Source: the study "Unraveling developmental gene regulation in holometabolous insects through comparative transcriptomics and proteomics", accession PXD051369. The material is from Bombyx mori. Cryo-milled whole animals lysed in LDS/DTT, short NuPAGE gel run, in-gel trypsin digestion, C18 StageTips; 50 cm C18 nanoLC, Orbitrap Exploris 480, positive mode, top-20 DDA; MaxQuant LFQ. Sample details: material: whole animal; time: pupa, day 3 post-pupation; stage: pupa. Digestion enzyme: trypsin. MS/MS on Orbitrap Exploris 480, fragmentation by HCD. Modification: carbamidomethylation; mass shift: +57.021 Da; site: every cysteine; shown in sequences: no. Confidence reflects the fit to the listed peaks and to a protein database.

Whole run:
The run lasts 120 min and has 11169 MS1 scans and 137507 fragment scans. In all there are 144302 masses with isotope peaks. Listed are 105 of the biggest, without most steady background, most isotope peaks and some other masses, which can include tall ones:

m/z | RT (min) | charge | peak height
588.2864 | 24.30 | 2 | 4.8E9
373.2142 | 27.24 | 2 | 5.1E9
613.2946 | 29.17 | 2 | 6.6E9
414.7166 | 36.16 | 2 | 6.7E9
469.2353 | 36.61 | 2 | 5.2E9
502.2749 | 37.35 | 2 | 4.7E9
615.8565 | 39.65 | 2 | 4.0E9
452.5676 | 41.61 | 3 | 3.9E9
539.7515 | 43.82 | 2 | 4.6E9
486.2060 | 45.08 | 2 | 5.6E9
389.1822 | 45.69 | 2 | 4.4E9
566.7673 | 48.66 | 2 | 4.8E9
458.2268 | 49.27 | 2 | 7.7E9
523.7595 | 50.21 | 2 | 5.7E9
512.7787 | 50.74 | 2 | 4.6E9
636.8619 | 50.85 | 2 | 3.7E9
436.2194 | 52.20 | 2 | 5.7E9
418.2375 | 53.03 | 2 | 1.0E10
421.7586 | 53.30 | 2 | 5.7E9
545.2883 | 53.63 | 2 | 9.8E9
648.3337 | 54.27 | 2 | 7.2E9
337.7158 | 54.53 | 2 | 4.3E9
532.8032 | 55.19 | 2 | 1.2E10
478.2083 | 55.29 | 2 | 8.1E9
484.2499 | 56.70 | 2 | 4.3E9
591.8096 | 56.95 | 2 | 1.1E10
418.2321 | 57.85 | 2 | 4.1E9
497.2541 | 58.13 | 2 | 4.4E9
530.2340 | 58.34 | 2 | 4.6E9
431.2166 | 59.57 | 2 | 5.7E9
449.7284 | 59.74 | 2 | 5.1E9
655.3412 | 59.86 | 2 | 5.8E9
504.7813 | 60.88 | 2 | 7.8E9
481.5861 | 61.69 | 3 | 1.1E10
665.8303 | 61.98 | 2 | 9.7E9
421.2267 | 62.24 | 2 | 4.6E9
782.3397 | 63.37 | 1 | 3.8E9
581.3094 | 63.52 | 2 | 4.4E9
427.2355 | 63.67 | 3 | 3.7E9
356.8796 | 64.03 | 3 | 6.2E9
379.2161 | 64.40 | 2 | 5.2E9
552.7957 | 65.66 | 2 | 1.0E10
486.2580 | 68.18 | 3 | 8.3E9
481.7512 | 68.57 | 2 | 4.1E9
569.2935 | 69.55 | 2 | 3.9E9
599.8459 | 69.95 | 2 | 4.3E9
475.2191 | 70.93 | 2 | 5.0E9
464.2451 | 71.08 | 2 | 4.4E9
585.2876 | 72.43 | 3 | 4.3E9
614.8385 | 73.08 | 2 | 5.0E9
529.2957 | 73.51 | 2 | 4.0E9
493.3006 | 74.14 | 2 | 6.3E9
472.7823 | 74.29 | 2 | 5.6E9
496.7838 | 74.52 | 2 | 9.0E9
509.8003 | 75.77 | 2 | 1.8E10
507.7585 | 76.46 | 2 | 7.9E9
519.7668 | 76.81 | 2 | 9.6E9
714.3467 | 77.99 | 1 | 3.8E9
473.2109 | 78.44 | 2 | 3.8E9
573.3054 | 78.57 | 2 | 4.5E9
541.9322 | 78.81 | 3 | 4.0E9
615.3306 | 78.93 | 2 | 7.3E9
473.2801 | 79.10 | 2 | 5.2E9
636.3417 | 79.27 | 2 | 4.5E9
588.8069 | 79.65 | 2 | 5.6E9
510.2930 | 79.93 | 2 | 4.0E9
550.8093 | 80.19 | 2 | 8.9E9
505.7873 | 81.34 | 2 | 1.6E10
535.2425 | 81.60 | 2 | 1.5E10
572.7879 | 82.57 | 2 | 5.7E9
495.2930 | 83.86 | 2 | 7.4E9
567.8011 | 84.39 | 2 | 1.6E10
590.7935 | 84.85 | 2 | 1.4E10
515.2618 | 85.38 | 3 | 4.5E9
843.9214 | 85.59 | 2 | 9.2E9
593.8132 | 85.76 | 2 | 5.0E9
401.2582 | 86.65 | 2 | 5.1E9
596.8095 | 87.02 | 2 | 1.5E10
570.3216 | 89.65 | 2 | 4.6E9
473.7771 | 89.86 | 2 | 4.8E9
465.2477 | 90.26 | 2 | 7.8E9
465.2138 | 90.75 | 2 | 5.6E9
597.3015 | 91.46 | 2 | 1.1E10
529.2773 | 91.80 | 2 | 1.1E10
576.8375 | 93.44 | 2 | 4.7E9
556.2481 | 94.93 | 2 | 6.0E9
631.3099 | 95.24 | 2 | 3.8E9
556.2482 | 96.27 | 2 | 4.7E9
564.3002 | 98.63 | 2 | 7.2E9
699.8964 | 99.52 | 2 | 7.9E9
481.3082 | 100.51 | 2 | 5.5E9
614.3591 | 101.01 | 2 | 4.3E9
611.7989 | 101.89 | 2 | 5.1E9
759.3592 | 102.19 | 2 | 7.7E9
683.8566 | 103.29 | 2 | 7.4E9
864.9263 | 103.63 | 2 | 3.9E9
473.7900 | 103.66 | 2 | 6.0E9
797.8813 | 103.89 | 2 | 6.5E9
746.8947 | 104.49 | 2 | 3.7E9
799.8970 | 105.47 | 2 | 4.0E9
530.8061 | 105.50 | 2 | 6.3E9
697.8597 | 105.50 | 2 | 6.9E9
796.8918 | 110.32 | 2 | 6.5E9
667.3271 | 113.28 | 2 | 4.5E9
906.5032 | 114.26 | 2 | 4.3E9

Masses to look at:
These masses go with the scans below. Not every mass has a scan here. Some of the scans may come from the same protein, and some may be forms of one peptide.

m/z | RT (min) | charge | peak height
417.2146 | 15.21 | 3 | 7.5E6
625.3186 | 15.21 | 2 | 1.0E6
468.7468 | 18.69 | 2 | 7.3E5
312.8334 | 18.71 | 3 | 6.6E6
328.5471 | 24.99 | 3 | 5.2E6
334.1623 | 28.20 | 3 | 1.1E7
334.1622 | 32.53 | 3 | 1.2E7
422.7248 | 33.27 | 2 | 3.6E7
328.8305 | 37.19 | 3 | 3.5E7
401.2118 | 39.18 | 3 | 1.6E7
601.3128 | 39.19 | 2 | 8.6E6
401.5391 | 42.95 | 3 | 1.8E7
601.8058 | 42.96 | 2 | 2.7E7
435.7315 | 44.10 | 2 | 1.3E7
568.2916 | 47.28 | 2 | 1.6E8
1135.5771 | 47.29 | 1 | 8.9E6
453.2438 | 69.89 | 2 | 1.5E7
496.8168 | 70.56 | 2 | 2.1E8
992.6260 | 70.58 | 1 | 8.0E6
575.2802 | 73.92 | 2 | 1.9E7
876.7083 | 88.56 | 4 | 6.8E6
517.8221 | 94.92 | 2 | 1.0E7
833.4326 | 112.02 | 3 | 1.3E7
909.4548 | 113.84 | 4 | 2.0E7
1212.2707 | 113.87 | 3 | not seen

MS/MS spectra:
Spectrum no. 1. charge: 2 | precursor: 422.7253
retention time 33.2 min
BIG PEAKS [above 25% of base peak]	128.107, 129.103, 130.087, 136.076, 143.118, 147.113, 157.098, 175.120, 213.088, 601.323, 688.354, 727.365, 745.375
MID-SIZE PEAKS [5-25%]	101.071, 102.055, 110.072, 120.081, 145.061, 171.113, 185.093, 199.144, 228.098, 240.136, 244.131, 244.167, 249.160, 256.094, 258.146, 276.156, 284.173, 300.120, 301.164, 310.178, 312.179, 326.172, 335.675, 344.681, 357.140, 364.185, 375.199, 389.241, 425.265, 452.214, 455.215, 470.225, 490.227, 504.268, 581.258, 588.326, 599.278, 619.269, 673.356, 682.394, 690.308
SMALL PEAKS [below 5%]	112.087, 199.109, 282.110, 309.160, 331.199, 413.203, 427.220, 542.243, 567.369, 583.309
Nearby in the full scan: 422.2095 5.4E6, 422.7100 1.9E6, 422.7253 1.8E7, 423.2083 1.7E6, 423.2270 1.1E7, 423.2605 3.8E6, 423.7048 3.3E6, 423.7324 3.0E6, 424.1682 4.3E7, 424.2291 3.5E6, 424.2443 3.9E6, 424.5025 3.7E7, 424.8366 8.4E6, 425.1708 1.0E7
Peptide matches: {"VGSPDLEK": "99%"}
Source protein: acetyl-CoA C-acyltransferase (A0A8R2R375)
Marked peaks:
immonium E 102.055
a2 129.103
y1-NH3 130.087
GS internal 145.061
y1 147.113
b2 157.098
SP internal 185.093
PD internal 213.088
b3 244.131
y2-H2O 258.146
y2 276.156
SPD-H2O internal 282.110
SPD internal 300.120
y5++ 301.164
PDL internal 326.172
y6-H2O++ 335.675
y6++ 344.681
GSPD internal 357.140
y7-H2O++ 364.185
y3 389.241
SPDL internal 413.203
PDLE internal 455.215
y4 504.268
y5-H2O 583.309
y5 601.323
y6 688.354
y7-H2O 727.365
y7 745.375

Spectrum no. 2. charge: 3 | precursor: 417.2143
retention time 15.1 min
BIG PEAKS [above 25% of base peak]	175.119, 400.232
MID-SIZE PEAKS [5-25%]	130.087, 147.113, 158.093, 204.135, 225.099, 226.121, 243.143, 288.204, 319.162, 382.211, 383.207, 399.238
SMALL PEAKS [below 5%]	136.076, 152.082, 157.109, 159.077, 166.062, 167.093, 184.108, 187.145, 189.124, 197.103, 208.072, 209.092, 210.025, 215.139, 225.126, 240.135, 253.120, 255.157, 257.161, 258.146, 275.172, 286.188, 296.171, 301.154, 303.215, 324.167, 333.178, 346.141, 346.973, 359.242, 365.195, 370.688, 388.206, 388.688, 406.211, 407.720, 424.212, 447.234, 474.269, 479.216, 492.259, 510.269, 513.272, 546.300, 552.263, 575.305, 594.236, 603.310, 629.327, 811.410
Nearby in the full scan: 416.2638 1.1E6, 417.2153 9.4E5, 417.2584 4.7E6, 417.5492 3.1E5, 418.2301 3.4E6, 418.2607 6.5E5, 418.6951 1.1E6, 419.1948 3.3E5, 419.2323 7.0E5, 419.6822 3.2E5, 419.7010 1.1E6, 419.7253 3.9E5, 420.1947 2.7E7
Peptide matches: {"SHTLAHEAQQK": "99%"}
Source protein: acetyl-CoA C-acyltransferase (A0A8R2R375)
Marked peaks:
y1-NH3 130.087
y1 147.113
a2 197.103
b2 225.099
y2-H2O 257.161
y2-NH3 258.146
y2 275.172
b6++ 324.167
y6++ 370.688
y10+++ 388.206
b7++ 388.688
y7++ 406.211
b8++ 424.212
y4 474.269
b5-H2O 492.259
b5 510.269
y9++ 513.272
b10++ 552.263
y5 603.310
y7 811.410

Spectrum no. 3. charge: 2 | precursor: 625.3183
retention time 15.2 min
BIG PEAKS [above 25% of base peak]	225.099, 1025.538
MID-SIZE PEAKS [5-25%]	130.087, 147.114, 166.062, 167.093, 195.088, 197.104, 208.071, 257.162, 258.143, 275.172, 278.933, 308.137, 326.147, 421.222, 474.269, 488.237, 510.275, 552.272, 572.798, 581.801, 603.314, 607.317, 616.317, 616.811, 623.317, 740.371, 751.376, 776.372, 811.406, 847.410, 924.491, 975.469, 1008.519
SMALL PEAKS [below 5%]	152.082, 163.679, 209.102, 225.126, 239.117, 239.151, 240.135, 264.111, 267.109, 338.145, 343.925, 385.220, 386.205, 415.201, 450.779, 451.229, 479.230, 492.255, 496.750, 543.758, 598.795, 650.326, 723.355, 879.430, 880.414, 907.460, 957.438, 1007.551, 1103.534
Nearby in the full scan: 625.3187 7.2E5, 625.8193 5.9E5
The same neutral mass as scan 2, in a different charge state and at about the same time. The peaks in common include scan 2's b2, b5, b10++, y1, y2, y4, y5 and y7.
Peptide matches: {"SHTLAHEAQQK": "99%"}
Source protein: acetyl-CoA C-acyltransferase (A0A8R2R375)
Marked peaks:
y1-NH3 130.087
y1 147.114
a2 197.104
AH internal 209.102
b2 225.099
HT internal 239.117
y2-H2O 257.162
y2-NH3 258.143
HE internal 267.109
y2 275.172
b3-H2O 308.137
b3 326.147
AHE internal 338.145
y3-H2O 385.220
y3-NH3 386.205
b8-H2O++ 415.201
b4-H2O 421.222
LAHE internal 451.229
y4 474.269
b9-H2O++ 479.230
b9++ 488.237
b5-H2O 492.255
b5 510.275
b10-NH3++ 543.758
b10++ 552.272
y10-H2O++ 572.798
y10++ 581.801
y5 603.314
precursor-H2O++ 616.317
precursor-NH3++ 616.811
y6 740.371
b7 776.372
y7 811.406
b8 847.410
y8-NH3 907.460
y8 924.491
b9 975.469
y9-NH3 1008.519
y9 1025.538
b10 1103.534

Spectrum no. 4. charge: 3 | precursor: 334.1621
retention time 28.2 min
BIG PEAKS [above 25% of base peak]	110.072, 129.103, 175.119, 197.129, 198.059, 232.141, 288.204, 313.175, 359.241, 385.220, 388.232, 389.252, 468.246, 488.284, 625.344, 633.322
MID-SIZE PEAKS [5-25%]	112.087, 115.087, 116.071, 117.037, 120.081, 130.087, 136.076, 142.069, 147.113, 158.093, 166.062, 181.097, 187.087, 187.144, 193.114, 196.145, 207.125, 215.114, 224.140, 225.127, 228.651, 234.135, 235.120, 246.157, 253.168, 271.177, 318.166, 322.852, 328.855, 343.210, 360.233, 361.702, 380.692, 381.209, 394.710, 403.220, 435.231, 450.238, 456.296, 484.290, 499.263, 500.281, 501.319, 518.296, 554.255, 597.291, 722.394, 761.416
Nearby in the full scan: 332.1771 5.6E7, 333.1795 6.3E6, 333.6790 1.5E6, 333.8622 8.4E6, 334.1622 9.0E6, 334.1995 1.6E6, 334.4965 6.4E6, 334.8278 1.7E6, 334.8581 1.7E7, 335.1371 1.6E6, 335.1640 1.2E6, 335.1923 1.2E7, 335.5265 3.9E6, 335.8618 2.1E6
Peptide matches: {"M[+15.9949]MPHELAR": "55%", "MM[+15.9949]PHELAR": "40%"}
Same sequence; the site is what is uncertain.
Source protein: acetyl-CoA C-acyltransferase (A0A8R2R375)
Marked peaks (top candidate):
immonium H 110.072
immonium R-NH3 112.087
y1-NH3 158.093
y1 175.119
y2 246.157
y5++ 313.175
y3 359.241
y6++ 361.702
y4 488.284
y5 625.344
y6 722.394

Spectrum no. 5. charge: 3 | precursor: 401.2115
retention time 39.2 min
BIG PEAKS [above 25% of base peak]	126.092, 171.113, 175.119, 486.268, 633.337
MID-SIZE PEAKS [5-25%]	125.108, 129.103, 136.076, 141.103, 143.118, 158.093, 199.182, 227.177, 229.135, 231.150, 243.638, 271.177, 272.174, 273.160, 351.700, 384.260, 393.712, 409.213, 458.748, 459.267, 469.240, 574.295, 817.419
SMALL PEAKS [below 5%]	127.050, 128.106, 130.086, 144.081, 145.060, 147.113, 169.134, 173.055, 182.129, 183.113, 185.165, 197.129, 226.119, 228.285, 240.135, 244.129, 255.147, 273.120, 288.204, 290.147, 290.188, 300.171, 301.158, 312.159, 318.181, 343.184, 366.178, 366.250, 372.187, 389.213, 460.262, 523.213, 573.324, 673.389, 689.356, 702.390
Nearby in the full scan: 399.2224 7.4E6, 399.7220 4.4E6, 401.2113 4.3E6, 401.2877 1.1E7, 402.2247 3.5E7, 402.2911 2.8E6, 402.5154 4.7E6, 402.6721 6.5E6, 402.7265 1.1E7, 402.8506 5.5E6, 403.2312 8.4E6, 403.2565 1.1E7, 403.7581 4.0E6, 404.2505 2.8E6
Peptide matches: {"DGLVDKDNGIR": "99%"}
Source protein: acetyl-CoA C-acyltransferase (A0A8R2R375)
Marked peaks:
a2 145.060
y1-NH3 158.093
b2 173.055
y1 175.119
y2-NH3 271.177
y2 288.204
y6-NH3++ 343.184
y6++ 351.700
b7++ 372.187
y7++ 409.213
y8++ 458.748
y4 459.267
y5 574.295
y6 702.390
y7 817.419

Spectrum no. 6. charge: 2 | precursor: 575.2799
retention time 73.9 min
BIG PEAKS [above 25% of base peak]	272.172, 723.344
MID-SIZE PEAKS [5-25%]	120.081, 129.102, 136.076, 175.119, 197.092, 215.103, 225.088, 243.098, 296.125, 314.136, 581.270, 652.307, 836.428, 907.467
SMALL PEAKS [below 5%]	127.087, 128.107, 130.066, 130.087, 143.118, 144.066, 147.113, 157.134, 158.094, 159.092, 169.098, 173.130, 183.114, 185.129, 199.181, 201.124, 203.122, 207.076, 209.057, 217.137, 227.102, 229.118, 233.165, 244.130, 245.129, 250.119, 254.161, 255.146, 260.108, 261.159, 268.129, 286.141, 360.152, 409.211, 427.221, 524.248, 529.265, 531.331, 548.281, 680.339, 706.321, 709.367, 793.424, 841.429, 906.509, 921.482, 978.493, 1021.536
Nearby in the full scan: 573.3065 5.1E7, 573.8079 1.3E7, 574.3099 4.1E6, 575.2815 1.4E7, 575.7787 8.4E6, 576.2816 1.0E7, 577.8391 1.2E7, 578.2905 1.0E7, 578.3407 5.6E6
Peptide matches: {"[+42.0106]-EAALAAGFSDR": "85%"}
Source protein: acetyl-CoA C-acyltransferase (A0A8R2R375)
Marked peaks:
immonium F 120.081
a1 144.066
AL-CO internal 157.134
y1-NH3 158.094
y1 175.119
AL internal 185.129
a2 215.103
b2-H2O 225.088
b2 243.098
a3 286.141
b3-H2O 296.125
b3 314.136
y3-NH3 360.152
b4-H2O 409.211
b4 427.221
y4 524.248
y5 581.270
y6 652.307
y7-NH3 706.321
y7 723.344
y8 836.428
y9 907.467

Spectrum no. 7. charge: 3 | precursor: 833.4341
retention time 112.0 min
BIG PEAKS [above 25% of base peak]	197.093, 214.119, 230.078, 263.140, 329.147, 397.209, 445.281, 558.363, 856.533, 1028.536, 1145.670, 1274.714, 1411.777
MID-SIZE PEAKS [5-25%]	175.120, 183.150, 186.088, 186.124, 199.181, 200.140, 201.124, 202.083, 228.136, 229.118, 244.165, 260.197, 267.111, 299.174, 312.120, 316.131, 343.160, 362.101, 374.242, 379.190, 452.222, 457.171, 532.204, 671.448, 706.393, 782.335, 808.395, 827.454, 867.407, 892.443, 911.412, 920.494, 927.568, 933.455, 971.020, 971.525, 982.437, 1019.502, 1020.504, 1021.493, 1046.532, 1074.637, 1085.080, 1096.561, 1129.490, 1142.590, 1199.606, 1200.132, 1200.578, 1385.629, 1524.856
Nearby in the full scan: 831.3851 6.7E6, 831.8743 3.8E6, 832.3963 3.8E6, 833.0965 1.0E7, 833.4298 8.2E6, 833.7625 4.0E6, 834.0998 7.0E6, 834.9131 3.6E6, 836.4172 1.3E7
Peptide matches: {"VNDIDTWEIHEAFAGQILANLK at M+1": "99%"}
Source protein: acetyl-CoA C-acyltransferase (A0A8R2R375)
Marked peaks:
GQ internal 186.088
a2 186.124
b2-NH3 197.093
NL-CO internal 200.140
DI-CO internal 201.124
ND-CO internal 202.083
b2 214.119
NL internal 228.136
DI internal 229.118
ND internal 230.078
y2 260.197
HE internal 267.111
GQI internal 299.174
b3-NH3 312.120
WE internal 316.131
b3 329.147
NDI internal 343.160
y3 374.242
y4 445.281
DTWE internal 532.204
y5 558.363
y6 671.448
y13++ 706.393
y15++ 827.454
y8 856.533
y16++ 920.494
y9 927.568
y17++ 971.020
y17++ iso1 971.525
y18++ 1028.536
y10 1074.637
y19++ 1085.080
y20++ 1142.590
y11 1145.670
y21++ 1199.606
y12 1274.714
y13 1411.777
y14 1524.856

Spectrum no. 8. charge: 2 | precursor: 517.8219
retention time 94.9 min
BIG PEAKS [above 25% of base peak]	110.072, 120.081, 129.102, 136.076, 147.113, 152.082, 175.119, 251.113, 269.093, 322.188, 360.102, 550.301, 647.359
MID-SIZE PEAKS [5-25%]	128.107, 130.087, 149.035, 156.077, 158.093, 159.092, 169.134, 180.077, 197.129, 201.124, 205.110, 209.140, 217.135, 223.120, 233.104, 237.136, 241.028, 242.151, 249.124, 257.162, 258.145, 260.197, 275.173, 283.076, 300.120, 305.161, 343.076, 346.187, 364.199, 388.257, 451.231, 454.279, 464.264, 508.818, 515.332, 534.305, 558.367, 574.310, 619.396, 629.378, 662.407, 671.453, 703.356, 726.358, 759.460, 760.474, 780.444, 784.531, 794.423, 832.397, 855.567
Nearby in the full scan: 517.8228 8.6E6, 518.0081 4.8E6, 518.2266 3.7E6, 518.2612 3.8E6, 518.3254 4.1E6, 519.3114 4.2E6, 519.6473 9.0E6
Peptide matches: {"[+42.0106]-HALLGLLQK": "85%"}
Source protein: acetyl-CoA C-acyltransferase (A0A8R2R375)
Marked peaks:
immonium H 110.072
y1-H2O 129.102
y1-NH3 130.087
y1 147.113
a1 152.082
b1 180.077
a2 223.120
b2-H2O 233.104
b2 251.113
y2-H2O 257.162
y2-NH3 258.145
y2 275.173
b3-H2O 346.187
b3 364.199
y3 388.257
precursor-H2O++ 508.818
b5 534.305
y5 558.367
b6-H2O 629.378
y6 671.453
b7 760.474
y7 784.531
y8 855.567

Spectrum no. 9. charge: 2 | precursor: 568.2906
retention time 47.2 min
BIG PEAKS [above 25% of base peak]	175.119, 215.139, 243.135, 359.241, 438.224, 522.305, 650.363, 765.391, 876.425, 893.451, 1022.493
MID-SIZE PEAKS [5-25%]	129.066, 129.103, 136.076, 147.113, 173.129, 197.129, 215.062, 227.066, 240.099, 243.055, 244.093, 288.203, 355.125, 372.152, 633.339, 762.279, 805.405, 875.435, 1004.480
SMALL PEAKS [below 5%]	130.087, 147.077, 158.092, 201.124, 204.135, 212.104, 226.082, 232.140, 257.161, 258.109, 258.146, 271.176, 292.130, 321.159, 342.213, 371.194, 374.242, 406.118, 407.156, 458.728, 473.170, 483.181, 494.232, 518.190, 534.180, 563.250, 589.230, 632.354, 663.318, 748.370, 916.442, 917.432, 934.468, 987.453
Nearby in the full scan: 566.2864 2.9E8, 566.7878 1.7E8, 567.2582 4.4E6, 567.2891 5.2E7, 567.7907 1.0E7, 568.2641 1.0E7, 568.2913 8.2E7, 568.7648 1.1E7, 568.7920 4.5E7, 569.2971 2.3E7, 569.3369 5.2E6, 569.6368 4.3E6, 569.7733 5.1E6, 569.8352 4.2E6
Peptide matches: {"LEQDQYALR": "99%"}
Source protein: acetyl-CoA C-acyltransferase (A0A8R2R375)
Marked peaks:
immonium Y 136.076
y1-NH3 158.092
y1 175.119
a2 215.139
EQ-H2O internal 240.099
b2 243.135
QD internal 244.093
EQ internal 258.109
y2-NH3 271.176
y2 288.203
QY internal 292.130
y3-NH3 342.213
y3 359.241
b3 371.194
QDQ internal 372.152
DQY internal 407.156
y7-H2O++ 438.224
y4 522.305
y5-NH3 633.339
y5 650.363
y6-NH3 748.370
y6 765.391
y7-H2O 875.435
y7-NH3 876.425
y7 893.451
y8-H2O 1004.480
y8 1022.493

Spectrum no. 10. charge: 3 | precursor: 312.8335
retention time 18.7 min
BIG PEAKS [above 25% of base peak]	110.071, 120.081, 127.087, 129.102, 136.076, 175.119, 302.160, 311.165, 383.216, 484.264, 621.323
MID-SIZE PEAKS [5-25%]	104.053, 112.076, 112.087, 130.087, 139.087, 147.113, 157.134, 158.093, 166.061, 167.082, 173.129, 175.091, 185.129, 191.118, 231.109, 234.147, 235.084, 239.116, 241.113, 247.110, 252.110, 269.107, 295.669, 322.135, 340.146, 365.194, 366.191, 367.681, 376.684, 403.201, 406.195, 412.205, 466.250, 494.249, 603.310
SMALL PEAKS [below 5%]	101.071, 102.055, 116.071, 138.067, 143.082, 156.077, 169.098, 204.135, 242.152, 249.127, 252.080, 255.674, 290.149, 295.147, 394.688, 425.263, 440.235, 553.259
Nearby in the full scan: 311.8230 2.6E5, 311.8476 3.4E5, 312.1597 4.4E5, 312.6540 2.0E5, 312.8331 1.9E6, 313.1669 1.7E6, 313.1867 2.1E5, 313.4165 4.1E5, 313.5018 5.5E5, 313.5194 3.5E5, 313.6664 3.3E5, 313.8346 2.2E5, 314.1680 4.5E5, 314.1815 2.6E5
Peptide matches: {"LAMHTAHR": "99%"}
Source protein: acetyl-CoA C-acyltransferase (A0A8R2R375)
Marked peaks:
immonium M 104.053
immonium H 110.071
immonium R-NH3 112.087
a2 157.134
y1-NH3 158.093
y1 175.119
b2 185.129
HT internal 239.116
MH-CO internal 241.113
MH internal 269.107
y5-H2O++ 302.160
y5++ 311.165
AMH internal 340.146
y3-NH3 366.191
y6-H2O++ 367.681
y6++ 376.684
y3 383.216
y7-H2O++ 403.201
y7++ 412.205
y4-H2O 466.250
y4 484.264
y5-H2O 603.310
y5 621.323

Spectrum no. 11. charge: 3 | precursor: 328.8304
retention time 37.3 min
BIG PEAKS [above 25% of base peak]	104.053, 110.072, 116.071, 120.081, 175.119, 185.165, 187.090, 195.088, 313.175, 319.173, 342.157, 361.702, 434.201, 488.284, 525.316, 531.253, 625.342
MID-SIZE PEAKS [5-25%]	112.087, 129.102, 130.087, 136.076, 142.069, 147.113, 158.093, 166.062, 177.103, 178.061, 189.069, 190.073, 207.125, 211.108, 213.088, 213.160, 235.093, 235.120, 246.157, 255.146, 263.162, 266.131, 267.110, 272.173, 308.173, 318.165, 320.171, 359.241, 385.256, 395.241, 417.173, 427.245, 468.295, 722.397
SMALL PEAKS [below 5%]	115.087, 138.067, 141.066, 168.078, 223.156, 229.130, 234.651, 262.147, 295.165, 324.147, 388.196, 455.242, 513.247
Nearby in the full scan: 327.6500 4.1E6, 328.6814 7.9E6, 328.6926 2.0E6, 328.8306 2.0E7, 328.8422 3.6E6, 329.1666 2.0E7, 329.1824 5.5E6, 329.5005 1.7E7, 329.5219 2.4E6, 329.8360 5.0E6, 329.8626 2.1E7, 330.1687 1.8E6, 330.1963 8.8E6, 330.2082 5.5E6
Peptide matches: {"MMPHELAR": "99%"}
Source protein: acetyl-CoA C-acyltransferase (A0A8R2R375)
Marked peaks:
immonium M 104.053
immonium H 110.072
immonium R-NH3 112.087
y1-NH3 158.093
y1 175.119
y2-NH3 229.130
a2 235.093
y2 246.157
y5++ 313.175
y3 359.241
y6++ 361.702
y4 488.284
y5 625.342
y6 722.397

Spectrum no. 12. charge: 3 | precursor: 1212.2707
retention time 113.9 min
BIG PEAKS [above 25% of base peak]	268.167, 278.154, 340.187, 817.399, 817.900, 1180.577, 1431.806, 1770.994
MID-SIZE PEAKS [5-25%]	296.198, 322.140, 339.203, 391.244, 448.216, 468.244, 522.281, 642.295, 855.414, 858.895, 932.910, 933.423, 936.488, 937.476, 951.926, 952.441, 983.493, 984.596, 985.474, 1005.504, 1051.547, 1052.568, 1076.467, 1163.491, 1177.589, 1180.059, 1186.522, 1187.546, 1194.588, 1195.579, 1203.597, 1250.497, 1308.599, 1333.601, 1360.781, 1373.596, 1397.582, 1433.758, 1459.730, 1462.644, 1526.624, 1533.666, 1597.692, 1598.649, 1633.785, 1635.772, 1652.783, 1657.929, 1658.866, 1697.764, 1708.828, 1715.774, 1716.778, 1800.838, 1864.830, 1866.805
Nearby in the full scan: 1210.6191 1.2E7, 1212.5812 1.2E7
Peptide matches: {"LSLIASIRPDFFAPELPAVAEFSSGETM[+15.9949]GHSADR": "90%"}
Source protein: acetyl-CoA C-acyltransferase (A0A8R2R375)
Marked peaks:
PAV internal 268.167
b3-H2O 296.198
FSS internal 322.140
PAVA internal 339.203
PEL internal 340.187
y4 448.216
PAVAE internal 468.244
y6 642.295
y18++ 932.910
y11 1163.491
y12-CH4SO 1186.522
y12 1250.497
y25-H2O++ 1333.601
b12 1360.781
y13 1397.582
b13 1431.806
y14 1526.624
y15-CH4SO 1533.666
y31-NH3++ 1652.783
y32-H2O++ 1708.828
b16 1770.994
y18 1864.830

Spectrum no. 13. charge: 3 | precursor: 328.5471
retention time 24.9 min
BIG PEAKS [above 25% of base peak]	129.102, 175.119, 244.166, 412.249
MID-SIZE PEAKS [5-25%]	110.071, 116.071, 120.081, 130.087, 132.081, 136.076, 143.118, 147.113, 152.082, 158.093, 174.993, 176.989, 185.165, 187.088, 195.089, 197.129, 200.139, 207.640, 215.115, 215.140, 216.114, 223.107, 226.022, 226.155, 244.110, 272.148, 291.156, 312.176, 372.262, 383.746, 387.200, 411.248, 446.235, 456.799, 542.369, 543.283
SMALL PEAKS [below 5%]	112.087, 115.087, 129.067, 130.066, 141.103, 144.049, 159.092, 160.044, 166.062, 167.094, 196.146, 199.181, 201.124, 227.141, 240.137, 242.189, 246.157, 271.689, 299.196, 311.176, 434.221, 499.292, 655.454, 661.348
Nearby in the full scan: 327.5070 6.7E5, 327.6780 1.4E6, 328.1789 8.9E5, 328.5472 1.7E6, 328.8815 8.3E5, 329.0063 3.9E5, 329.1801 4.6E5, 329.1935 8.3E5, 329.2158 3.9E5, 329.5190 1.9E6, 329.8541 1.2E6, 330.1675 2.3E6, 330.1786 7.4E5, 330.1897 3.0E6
Peptide matches: {"AKELGLKPK": "99%"}
Source protein: acetyl-CoA C-acyltransferase (A0A8R2R375)
Marked peaks:
y1-H2O 129.102
y1-NH3 130.087
y1 147.113
b2 200.139
y2-H2O 226.155
y2-NH3 227.141
y2 244.166
y5++ 271.689
b3-H2O 311.176
y3 372.262
y7-H2O++ 383.746
y8++ 456.799
b5 499.292
y5 542.369
y6 655.454

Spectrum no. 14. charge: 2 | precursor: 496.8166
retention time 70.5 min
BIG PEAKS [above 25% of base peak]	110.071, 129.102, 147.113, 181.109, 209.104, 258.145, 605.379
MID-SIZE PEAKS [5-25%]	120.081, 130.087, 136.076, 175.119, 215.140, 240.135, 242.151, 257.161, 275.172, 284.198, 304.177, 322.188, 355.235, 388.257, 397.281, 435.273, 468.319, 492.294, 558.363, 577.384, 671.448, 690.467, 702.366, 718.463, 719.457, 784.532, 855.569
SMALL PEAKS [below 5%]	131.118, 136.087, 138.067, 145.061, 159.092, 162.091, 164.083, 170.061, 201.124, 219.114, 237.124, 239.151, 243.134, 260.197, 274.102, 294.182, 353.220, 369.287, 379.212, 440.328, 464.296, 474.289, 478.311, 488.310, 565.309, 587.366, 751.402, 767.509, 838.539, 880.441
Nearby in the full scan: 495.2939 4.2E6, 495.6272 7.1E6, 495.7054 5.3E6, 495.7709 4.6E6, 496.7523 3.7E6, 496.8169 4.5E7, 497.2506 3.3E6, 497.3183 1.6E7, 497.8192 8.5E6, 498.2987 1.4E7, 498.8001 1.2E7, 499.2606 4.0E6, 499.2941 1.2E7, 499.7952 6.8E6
Compared with scan 8, this peptide measures about 42.01 Da lighter. Shared peaks include that scan's y1, y2, y3, y5, y6, y7 and y8. Moved by the same mass: scan 8's b2 to 209.104, b3 to 322.188, b5 to 492.294, b7 to 718.463.
Peptide matches: {"HALLGLLQK": "99%"}
Source protein: acetyl-CoA C-acyltransferase (A0A8R2R375)
Marked peaks:
immonium H 110.071
y1-H2O 129.102
y1-NH3 130.087
y1 147.113
a2 181.109
b2 209.104
LQ internal 242.151
y2-H2O 257.161
y2-NH3 258.145
y2 275.172
LLG internal 284.198
b3-H2O 304.177
b3 322.188
LLQ internal 355.235
y3 388.257
LLGL internal 397.281
b4 435.273
a5 464.296
b5-H2O 474.289
b5 492.294
y5 558.363
a6 577.384
b6-H2O 587.366
b6 605.379
y6 671.448
a7 690.467
b7 718.463
y7-NH3 767.509
y7 784.532
y8-NH3 838.539
y8 855.569

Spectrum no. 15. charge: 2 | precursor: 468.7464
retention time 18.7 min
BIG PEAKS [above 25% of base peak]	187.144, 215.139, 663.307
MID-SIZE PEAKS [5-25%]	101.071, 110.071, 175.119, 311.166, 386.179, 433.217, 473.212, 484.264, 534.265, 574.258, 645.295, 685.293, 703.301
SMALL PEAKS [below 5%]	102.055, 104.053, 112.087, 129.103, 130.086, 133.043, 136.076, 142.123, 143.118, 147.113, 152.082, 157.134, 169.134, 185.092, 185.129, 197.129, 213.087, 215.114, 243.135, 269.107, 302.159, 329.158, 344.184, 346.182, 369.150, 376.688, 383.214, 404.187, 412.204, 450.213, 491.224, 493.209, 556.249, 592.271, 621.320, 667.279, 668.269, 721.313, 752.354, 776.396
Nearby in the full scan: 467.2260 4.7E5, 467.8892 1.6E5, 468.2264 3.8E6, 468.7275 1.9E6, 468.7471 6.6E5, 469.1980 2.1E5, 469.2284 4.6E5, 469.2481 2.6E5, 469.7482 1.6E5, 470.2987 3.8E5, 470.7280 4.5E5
Same neutral mass as scan 10, in a different charge state and at about the same time. Shared peaks include scan 10's b2, y1, y3, y4, y5, y5++, y6++ and y7++.
Peptide matches: {"LAMHTAHR": "90%"}
Source protein: acetyl-CoA C-acyltransferase (A0A8R2R375)
Marked peaks:
immonium M 104.053
immonium H 110.071
immonium R-NH3 112.087
a2 157.134
y1 175.119
b2 185.129
y5-H2O++ 302.159
y5++ 311.166
y6++ 376.688
y3 383.214
y7++ 412.204
y4 484.264
y5 621.320
y6 752.354

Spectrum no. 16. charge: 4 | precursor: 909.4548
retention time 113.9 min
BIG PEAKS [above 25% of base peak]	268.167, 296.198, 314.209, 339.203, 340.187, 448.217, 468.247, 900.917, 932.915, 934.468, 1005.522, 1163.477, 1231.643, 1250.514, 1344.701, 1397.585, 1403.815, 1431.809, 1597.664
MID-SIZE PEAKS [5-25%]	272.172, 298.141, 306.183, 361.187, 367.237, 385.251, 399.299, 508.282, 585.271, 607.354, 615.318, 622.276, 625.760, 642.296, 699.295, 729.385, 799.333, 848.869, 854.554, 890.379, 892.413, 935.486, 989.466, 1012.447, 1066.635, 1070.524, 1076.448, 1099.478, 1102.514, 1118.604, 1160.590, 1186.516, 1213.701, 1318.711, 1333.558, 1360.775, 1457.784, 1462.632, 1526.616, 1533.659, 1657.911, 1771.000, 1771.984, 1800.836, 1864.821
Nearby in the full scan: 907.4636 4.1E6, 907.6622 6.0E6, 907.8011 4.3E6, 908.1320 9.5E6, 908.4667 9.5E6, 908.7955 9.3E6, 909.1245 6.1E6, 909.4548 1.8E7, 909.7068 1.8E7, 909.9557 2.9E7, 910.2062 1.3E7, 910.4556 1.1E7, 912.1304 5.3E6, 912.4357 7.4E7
The same neutral mass as scan 12, in a different charge state and at about the same time. Recurring here: scan 12's y4, y6, y11, y12, y13, y14, y18 and y18++.
Peptide matches: {"LSLIASIRPDFFAPELPAVAEFSSGETM[+15.9949]GHSADR": "99%"}
Source protein: acetyl-CoA C-acyltransferase (A0A8R2R375)
Marked peaks:
PAV internal 268.167
b3-H2O 296.198
APE internal 298.141
b3 314.209
PAVA internal 339.203
PEL internal 340.187
y3 361.187
y4 448.217
PAVAE internal 468.247
PELPA internal 508.282
y5 585.271
b11++ 607.354
PAVAEF internal 615.318
y18+++ 622.276
y12++ 625.760
y6 642.296
y13++ 699.295
y15++ 799.333
y16++ 848.869
b8 854.554
y8 890.379
y18-CH4SO++ 900.917
y18++ 932.915
y19++ 989.466
y10-CH4SO 1012.447
b10 1066.635
y10 1076.448
y11-CH4SO 1099.478
y21++ 1102.514
y11 1163.477
y12-CH4SO 1186.516
b11 1213.701
y12 1250.514
b12 1360.775
y13 1397.585
a13 1403.815
b13 1431.809
y14-CH4SO 1462.632
y14 1526.616
y15-CH4SO 1533.659
y15 1597.664
b15 1657.911
b16 1771.000
y18 1864.821

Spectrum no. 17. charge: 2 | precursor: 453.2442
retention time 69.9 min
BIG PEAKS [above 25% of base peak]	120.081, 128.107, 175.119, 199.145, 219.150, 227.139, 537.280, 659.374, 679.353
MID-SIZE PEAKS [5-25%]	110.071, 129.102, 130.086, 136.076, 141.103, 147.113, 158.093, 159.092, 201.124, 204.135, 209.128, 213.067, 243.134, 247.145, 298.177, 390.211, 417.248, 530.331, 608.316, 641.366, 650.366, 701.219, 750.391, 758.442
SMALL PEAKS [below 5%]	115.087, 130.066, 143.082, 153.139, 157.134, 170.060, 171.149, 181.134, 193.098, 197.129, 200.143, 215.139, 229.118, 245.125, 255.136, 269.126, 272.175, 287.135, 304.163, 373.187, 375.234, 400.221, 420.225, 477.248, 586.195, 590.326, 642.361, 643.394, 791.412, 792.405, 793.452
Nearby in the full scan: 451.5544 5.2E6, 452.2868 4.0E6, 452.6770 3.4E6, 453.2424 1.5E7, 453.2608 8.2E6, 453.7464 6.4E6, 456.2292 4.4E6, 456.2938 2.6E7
Peptide matches: {"[+42.0106]-LAAAFGASR": "85%"}
Source protein: acetyl-CoA C-acyltransferase (A0A8R2R375)
Marked peaks:
AA-CO internal 115.087
immonium F 120.081
a1 128.107
AA internal 143.082
y1-NH3 158.093
y1 175.119
a2 199.145
b2-H2O 209.128
b2 227.139
y2-NH3 245.125
b3 298.177
y4-NH3 373.187
y4 390.211
y5 537.280
y6 608.316
y7 679.353
y8 750.391

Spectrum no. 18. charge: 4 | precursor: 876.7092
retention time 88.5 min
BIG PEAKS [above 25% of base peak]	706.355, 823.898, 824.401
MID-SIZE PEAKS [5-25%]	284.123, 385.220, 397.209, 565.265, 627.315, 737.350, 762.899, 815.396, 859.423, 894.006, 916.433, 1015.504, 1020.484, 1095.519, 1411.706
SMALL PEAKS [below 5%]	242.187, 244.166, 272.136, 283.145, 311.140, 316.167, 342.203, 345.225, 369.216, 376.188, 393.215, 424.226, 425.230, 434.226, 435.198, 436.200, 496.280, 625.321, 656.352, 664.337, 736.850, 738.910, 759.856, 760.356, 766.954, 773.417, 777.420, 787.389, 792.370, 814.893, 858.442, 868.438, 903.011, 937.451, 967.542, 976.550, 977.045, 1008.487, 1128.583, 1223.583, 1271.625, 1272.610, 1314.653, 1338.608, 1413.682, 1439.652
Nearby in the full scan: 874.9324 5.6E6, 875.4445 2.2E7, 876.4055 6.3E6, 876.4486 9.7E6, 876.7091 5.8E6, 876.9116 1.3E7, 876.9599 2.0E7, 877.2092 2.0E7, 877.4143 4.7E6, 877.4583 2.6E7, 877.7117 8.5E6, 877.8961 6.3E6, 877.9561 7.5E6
Peptide matches: {"LKPAFIKPHGTVTAANASFLTDGASACLVMSEAK": "90%"}
Source protein: acetyl-CoA C-acyltransferase (A0A8R2R375)
Marked peaks:
b2 242.187
y4 434.226
y5 565.265
y6 664.337
b15++ 766.954
y7 777.420
b18-H2O++ 894.006
b18++ 903.011
y8 937.451
b19-H2O++ 967.542
b19++ 976.550
b19++ iso1 977.045
y9 1008.487
y10 1095.519
y12 1223.583
y13 1338.608
y14 1439.652
Another precursor seems to contribute: EVLPGEIVEMSSHGIR/2 at m/z 876.95, with b3 342.203, y3 345.225, b5 496.280, b6 625.321, y6 656.352, y7 787.389, y8 916.433, y9 1015.504, y10 1128.583, b12 1271.625, y12 1314.653, y13 1411.706

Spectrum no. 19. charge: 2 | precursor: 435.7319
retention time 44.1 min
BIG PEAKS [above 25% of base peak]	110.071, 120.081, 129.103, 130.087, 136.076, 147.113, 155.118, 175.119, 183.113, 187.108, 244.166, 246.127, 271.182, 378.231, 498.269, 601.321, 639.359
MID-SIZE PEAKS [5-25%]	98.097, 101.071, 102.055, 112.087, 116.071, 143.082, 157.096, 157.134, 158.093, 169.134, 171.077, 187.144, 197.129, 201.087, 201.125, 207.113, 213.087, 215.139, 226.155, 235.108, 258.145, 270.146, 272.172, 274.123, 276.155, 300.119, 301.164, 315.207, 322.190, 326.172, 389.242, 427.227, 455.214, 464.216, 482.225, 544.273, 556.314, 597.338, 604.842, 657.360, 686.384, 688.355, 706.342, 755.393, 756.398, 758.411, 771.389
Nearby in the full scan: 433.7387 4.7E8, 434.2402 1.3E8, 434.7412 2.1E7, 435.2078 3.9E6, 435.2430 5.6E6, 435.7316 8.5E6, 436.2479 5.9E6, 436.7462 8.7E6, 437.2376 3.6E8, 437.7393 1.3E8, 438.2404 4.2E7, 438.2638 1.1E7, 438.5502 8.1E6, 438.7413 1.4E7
Peptide matches: {"[+26.0157]-VGSPDLEK": "45%"}
Source protein: acetyl-CoA C-acyltransferase (A0A8R2R375), if the peptide is right
Marked peaks:
a1 98.097
immonium E 102.055
y1-H2O 129.103
y1-NH3 130.087
y1 147.113
a2 155.118
b2 183.113
y2-H2O 258.145
b3 270.146
y2 276.155
SPD internal 300.119
y5++ 301.164
PDL internal 326.172
y3 389.242
PDLE internal 455.214
b5-H2O 464.216
b5 482.225
y5 601.321
y6 688.355
b7-H2O 706.342

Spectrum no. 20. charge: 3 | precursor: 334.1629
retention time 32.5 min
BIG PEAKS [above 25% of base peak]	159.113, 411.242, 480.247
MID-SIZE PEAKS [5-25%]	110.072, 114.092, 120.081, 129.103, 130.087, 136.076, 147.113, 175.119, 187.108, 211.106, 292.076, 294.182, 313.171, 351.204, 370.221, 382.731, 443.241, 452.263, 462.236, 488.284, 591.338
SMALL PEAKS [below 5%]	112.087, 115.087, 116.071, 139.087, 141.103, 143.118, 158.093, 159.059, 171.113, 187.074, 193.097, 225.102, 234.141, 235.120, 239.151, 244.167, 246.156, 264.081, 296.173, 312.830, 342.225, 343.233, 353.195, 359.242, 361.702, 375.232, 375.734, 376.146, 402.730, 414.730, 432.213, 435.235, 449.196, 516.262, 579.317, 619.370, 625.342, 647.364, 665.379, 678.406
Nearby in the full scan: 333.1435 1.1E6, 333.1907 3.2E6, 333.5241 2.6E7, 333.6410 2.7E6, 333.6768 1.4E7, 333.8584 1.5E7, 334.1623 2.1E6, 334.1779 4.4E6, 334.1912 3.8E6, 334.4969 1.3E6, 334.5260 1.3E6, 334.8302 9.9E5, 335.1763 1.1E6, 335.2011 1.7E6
Compared with scan 11, this peptide measures about 16.00 Da heavier. Recurring here: that scan's y1, y2, y3, y4, y5 and y6++.
Peptide matches: {"M[+15.9949]MPHELAR": "50%", "MM[+15.9949]PHELAR": "40%"}
Same sequence; the site is what is uncertain.
Source protein: acetyl-CoA C-acyltransferase (A0A8R2R375)
Marked peaks (top candidate):
immonium H 110.072
immonium R-NH3 112.087
y1-NH3 158.093
y1 175.119
y2 246.156
precursor-CH4SO+++ 312.830
y3 359.242
y6++ 361.702
b4-CH4SO 449.196
y4 488.284
y5 625.342

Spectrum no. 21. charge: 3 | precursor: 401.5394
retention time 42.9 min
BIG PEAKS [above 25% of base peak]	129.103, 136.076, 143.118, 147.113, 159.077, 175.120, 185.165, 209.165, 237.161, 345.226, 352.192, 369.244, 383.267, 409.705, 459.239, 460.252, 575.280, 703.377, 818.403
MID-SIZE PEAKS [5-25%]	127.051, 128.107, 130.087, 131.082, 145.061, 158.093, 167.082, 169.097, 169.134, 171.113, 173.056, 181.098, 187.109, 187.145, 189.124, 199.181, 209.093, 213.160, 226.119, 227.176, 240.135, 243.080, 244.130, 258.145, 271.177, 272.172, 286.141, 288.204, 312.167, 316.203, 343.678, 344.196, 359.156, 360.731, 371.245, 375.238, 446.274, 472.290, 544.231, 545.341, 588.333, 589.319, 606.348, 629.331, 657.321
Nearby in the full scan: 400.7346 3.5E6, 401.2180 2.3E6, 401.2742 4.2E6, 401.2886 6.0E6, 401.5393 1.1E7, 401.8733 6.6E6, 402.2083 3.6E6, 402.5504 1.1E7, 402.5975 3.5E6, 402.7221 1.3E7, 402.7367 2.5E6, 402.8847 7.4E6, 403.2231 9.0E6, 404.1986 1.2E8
Compared with scan 5, the neutral mass is about 0.98 Da heavier. Shared peaks include that scan's b2, y1 and y2. Moved by the same mass, divided by the ion's charge: that scan's y4 to 460.252, y5 to 575.280, y6 to 703.377, y6++ to 352.192, y7 to 818.403.
Peptide matches: {"DGLVDKDN[+0.9840]GIR": "99%"}
Source protein: acetyl-CoA C-acyltransferase (A0A8R2R375)
Marked peaks:
a2 145.061
y1-NH3 158.093
b2 173.056
y1 175.120
a3 258.145
y2-NH3 271.177
b3 286.141
y2 288.204
y6-NH3++ 343.678
y3 345.226
y6++ 352.192
DKD internal 359.156
y7++ 409.705
y8++ 459.239
y4 460.252
y5 575.280
y6 703.377
y7 818.403

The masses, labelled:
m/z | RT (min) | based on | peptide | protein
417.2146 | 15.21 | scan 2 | SHTLAHEAQQK | acetyl-CoA C-acyltransferase (A0A8R2R375)
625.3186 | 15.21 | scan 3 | SHTLAHEAQQK | acetyl-CoA C-acyltransferase (A0A8R2R375)
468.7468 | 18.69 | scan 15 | LAMHTAHR | acetyl-CoA C-acyltransferase (A0A8R2R375)
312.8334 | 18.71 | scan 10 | LAMHTAHR | acetyl-CoA C-acyltransferase (A0A8R2R375)
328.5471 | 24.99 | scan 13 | AKELGLKPK | acetyl-CoA C-acyltransferase (A0A8R2R375)
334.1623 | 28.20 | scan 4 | M[+15.9949]MPHELAR (site uncertain) | acetyl-CoA C-acyltransferase (A0A8R2R375)
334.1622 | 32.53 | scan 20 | M[+15.9949]MPHELAR (site uncertain) | acetyl-CoA C-acyltransferase (A0A8R2R375)
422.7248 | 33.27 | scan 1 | VGSPDLEK | acetyl-CoA C-acyltransferase (A0A8R2R375)
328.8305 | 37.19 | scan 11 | MMPHELAR | acetyl-CoA C-acyltransferase (A0A8R2R375)
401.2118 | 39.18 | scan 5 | DGLVDKDNGIR | acetyl-CoA C-acyltransferase (A0A8R2R375)
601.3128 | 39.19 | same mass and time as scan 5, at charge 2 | DGLVDKDNGIR | acetyl-CoA C-acyltransferase (A0A8R2R375)
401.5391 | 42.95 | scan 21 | DGLVDKDN[+0.9840]GIR | acetyl-CoA C-acyltransferase (A0A8R2R375)
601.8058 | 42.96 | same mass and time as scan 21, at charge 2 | DGLVDKDN[+0.9840]GIR | acetyl-CoA C-acyltransferase (A0A8R2R375)
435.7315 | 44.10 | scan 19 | [+26.0157]-VGSPDLEK (only a guess) | acetyl-CoA C-acyltransferase (A0A8R2R375), if the peptide is right
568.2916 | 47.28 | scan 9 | LEQDQYALR | acetyl-CoA C-acyltransferase (A0A8R2R375)
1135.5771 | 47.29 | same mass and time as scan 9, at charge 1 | LEQDQYALR | acetyl-CoA C-acyltransferase (A0A8R2R375)
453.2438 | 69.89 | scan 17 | [+42.0106]-LAAAFGASR | acetyl-CoA C-acyltransferase (A0A8R2R375)
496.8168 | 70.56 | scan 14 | HALLGLLQK | acetyl-CoA C-acyltransferase (A0A8R2R375)
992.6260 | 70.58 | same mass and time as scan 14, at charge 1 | HALLGLLQK | acetyl-CoA C-acyltransferase (A0A8R2R375)
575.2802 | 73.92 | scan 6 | [+42.0106]-EAALAAGFSDR | acetyl-CoA C-acyltransferase (A0A8R2R375)
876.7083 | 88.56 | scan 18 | LKPAFIKPHGTVTAANASFLTDGASACLVMSEAK | acetyl-CoA C-acyltransferase (A0A8R2R375)
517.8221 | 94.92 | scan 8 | [+42.0106]-HALLGLLQK | acetyl-CoA C-acyltransferase (A0A8R2R375)
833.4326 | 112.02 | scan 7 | VNDIDTWEIHEAFAGQILANLK at M+1 | acetyl-CoA C-acyltransferase (A0A8R2R375)
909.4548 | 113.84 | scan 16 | LSLIASIRPDFFAPELPAVAEFSSGETM[+15.9949]GHSADR | acetyl-CoA C-acyltransferase (A0A8R2R375)
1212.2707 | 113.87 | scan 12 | LSLIASIRPDFFAPELPAVAEFSSGETM[+15.9949]GHSADR | acetyl-CoA C-acyltransferase (A0A8R2R375)

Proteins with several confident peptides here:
- Scans 1, 2, 3, 4, 5, 6, 7, 8, 9, 10, 11, 12, 13, 14, 15, 16, 17, 18, 20 and 21: 13 peptides of acetyl-CoA C-acyltransferase (A0A8R2R375). These scans cover residues 68-84, 112-122, 190-252, 267-277, 287-329, 365-386, 404-411 and 432-439 of its 473 residues. Scan 19 may belong here too.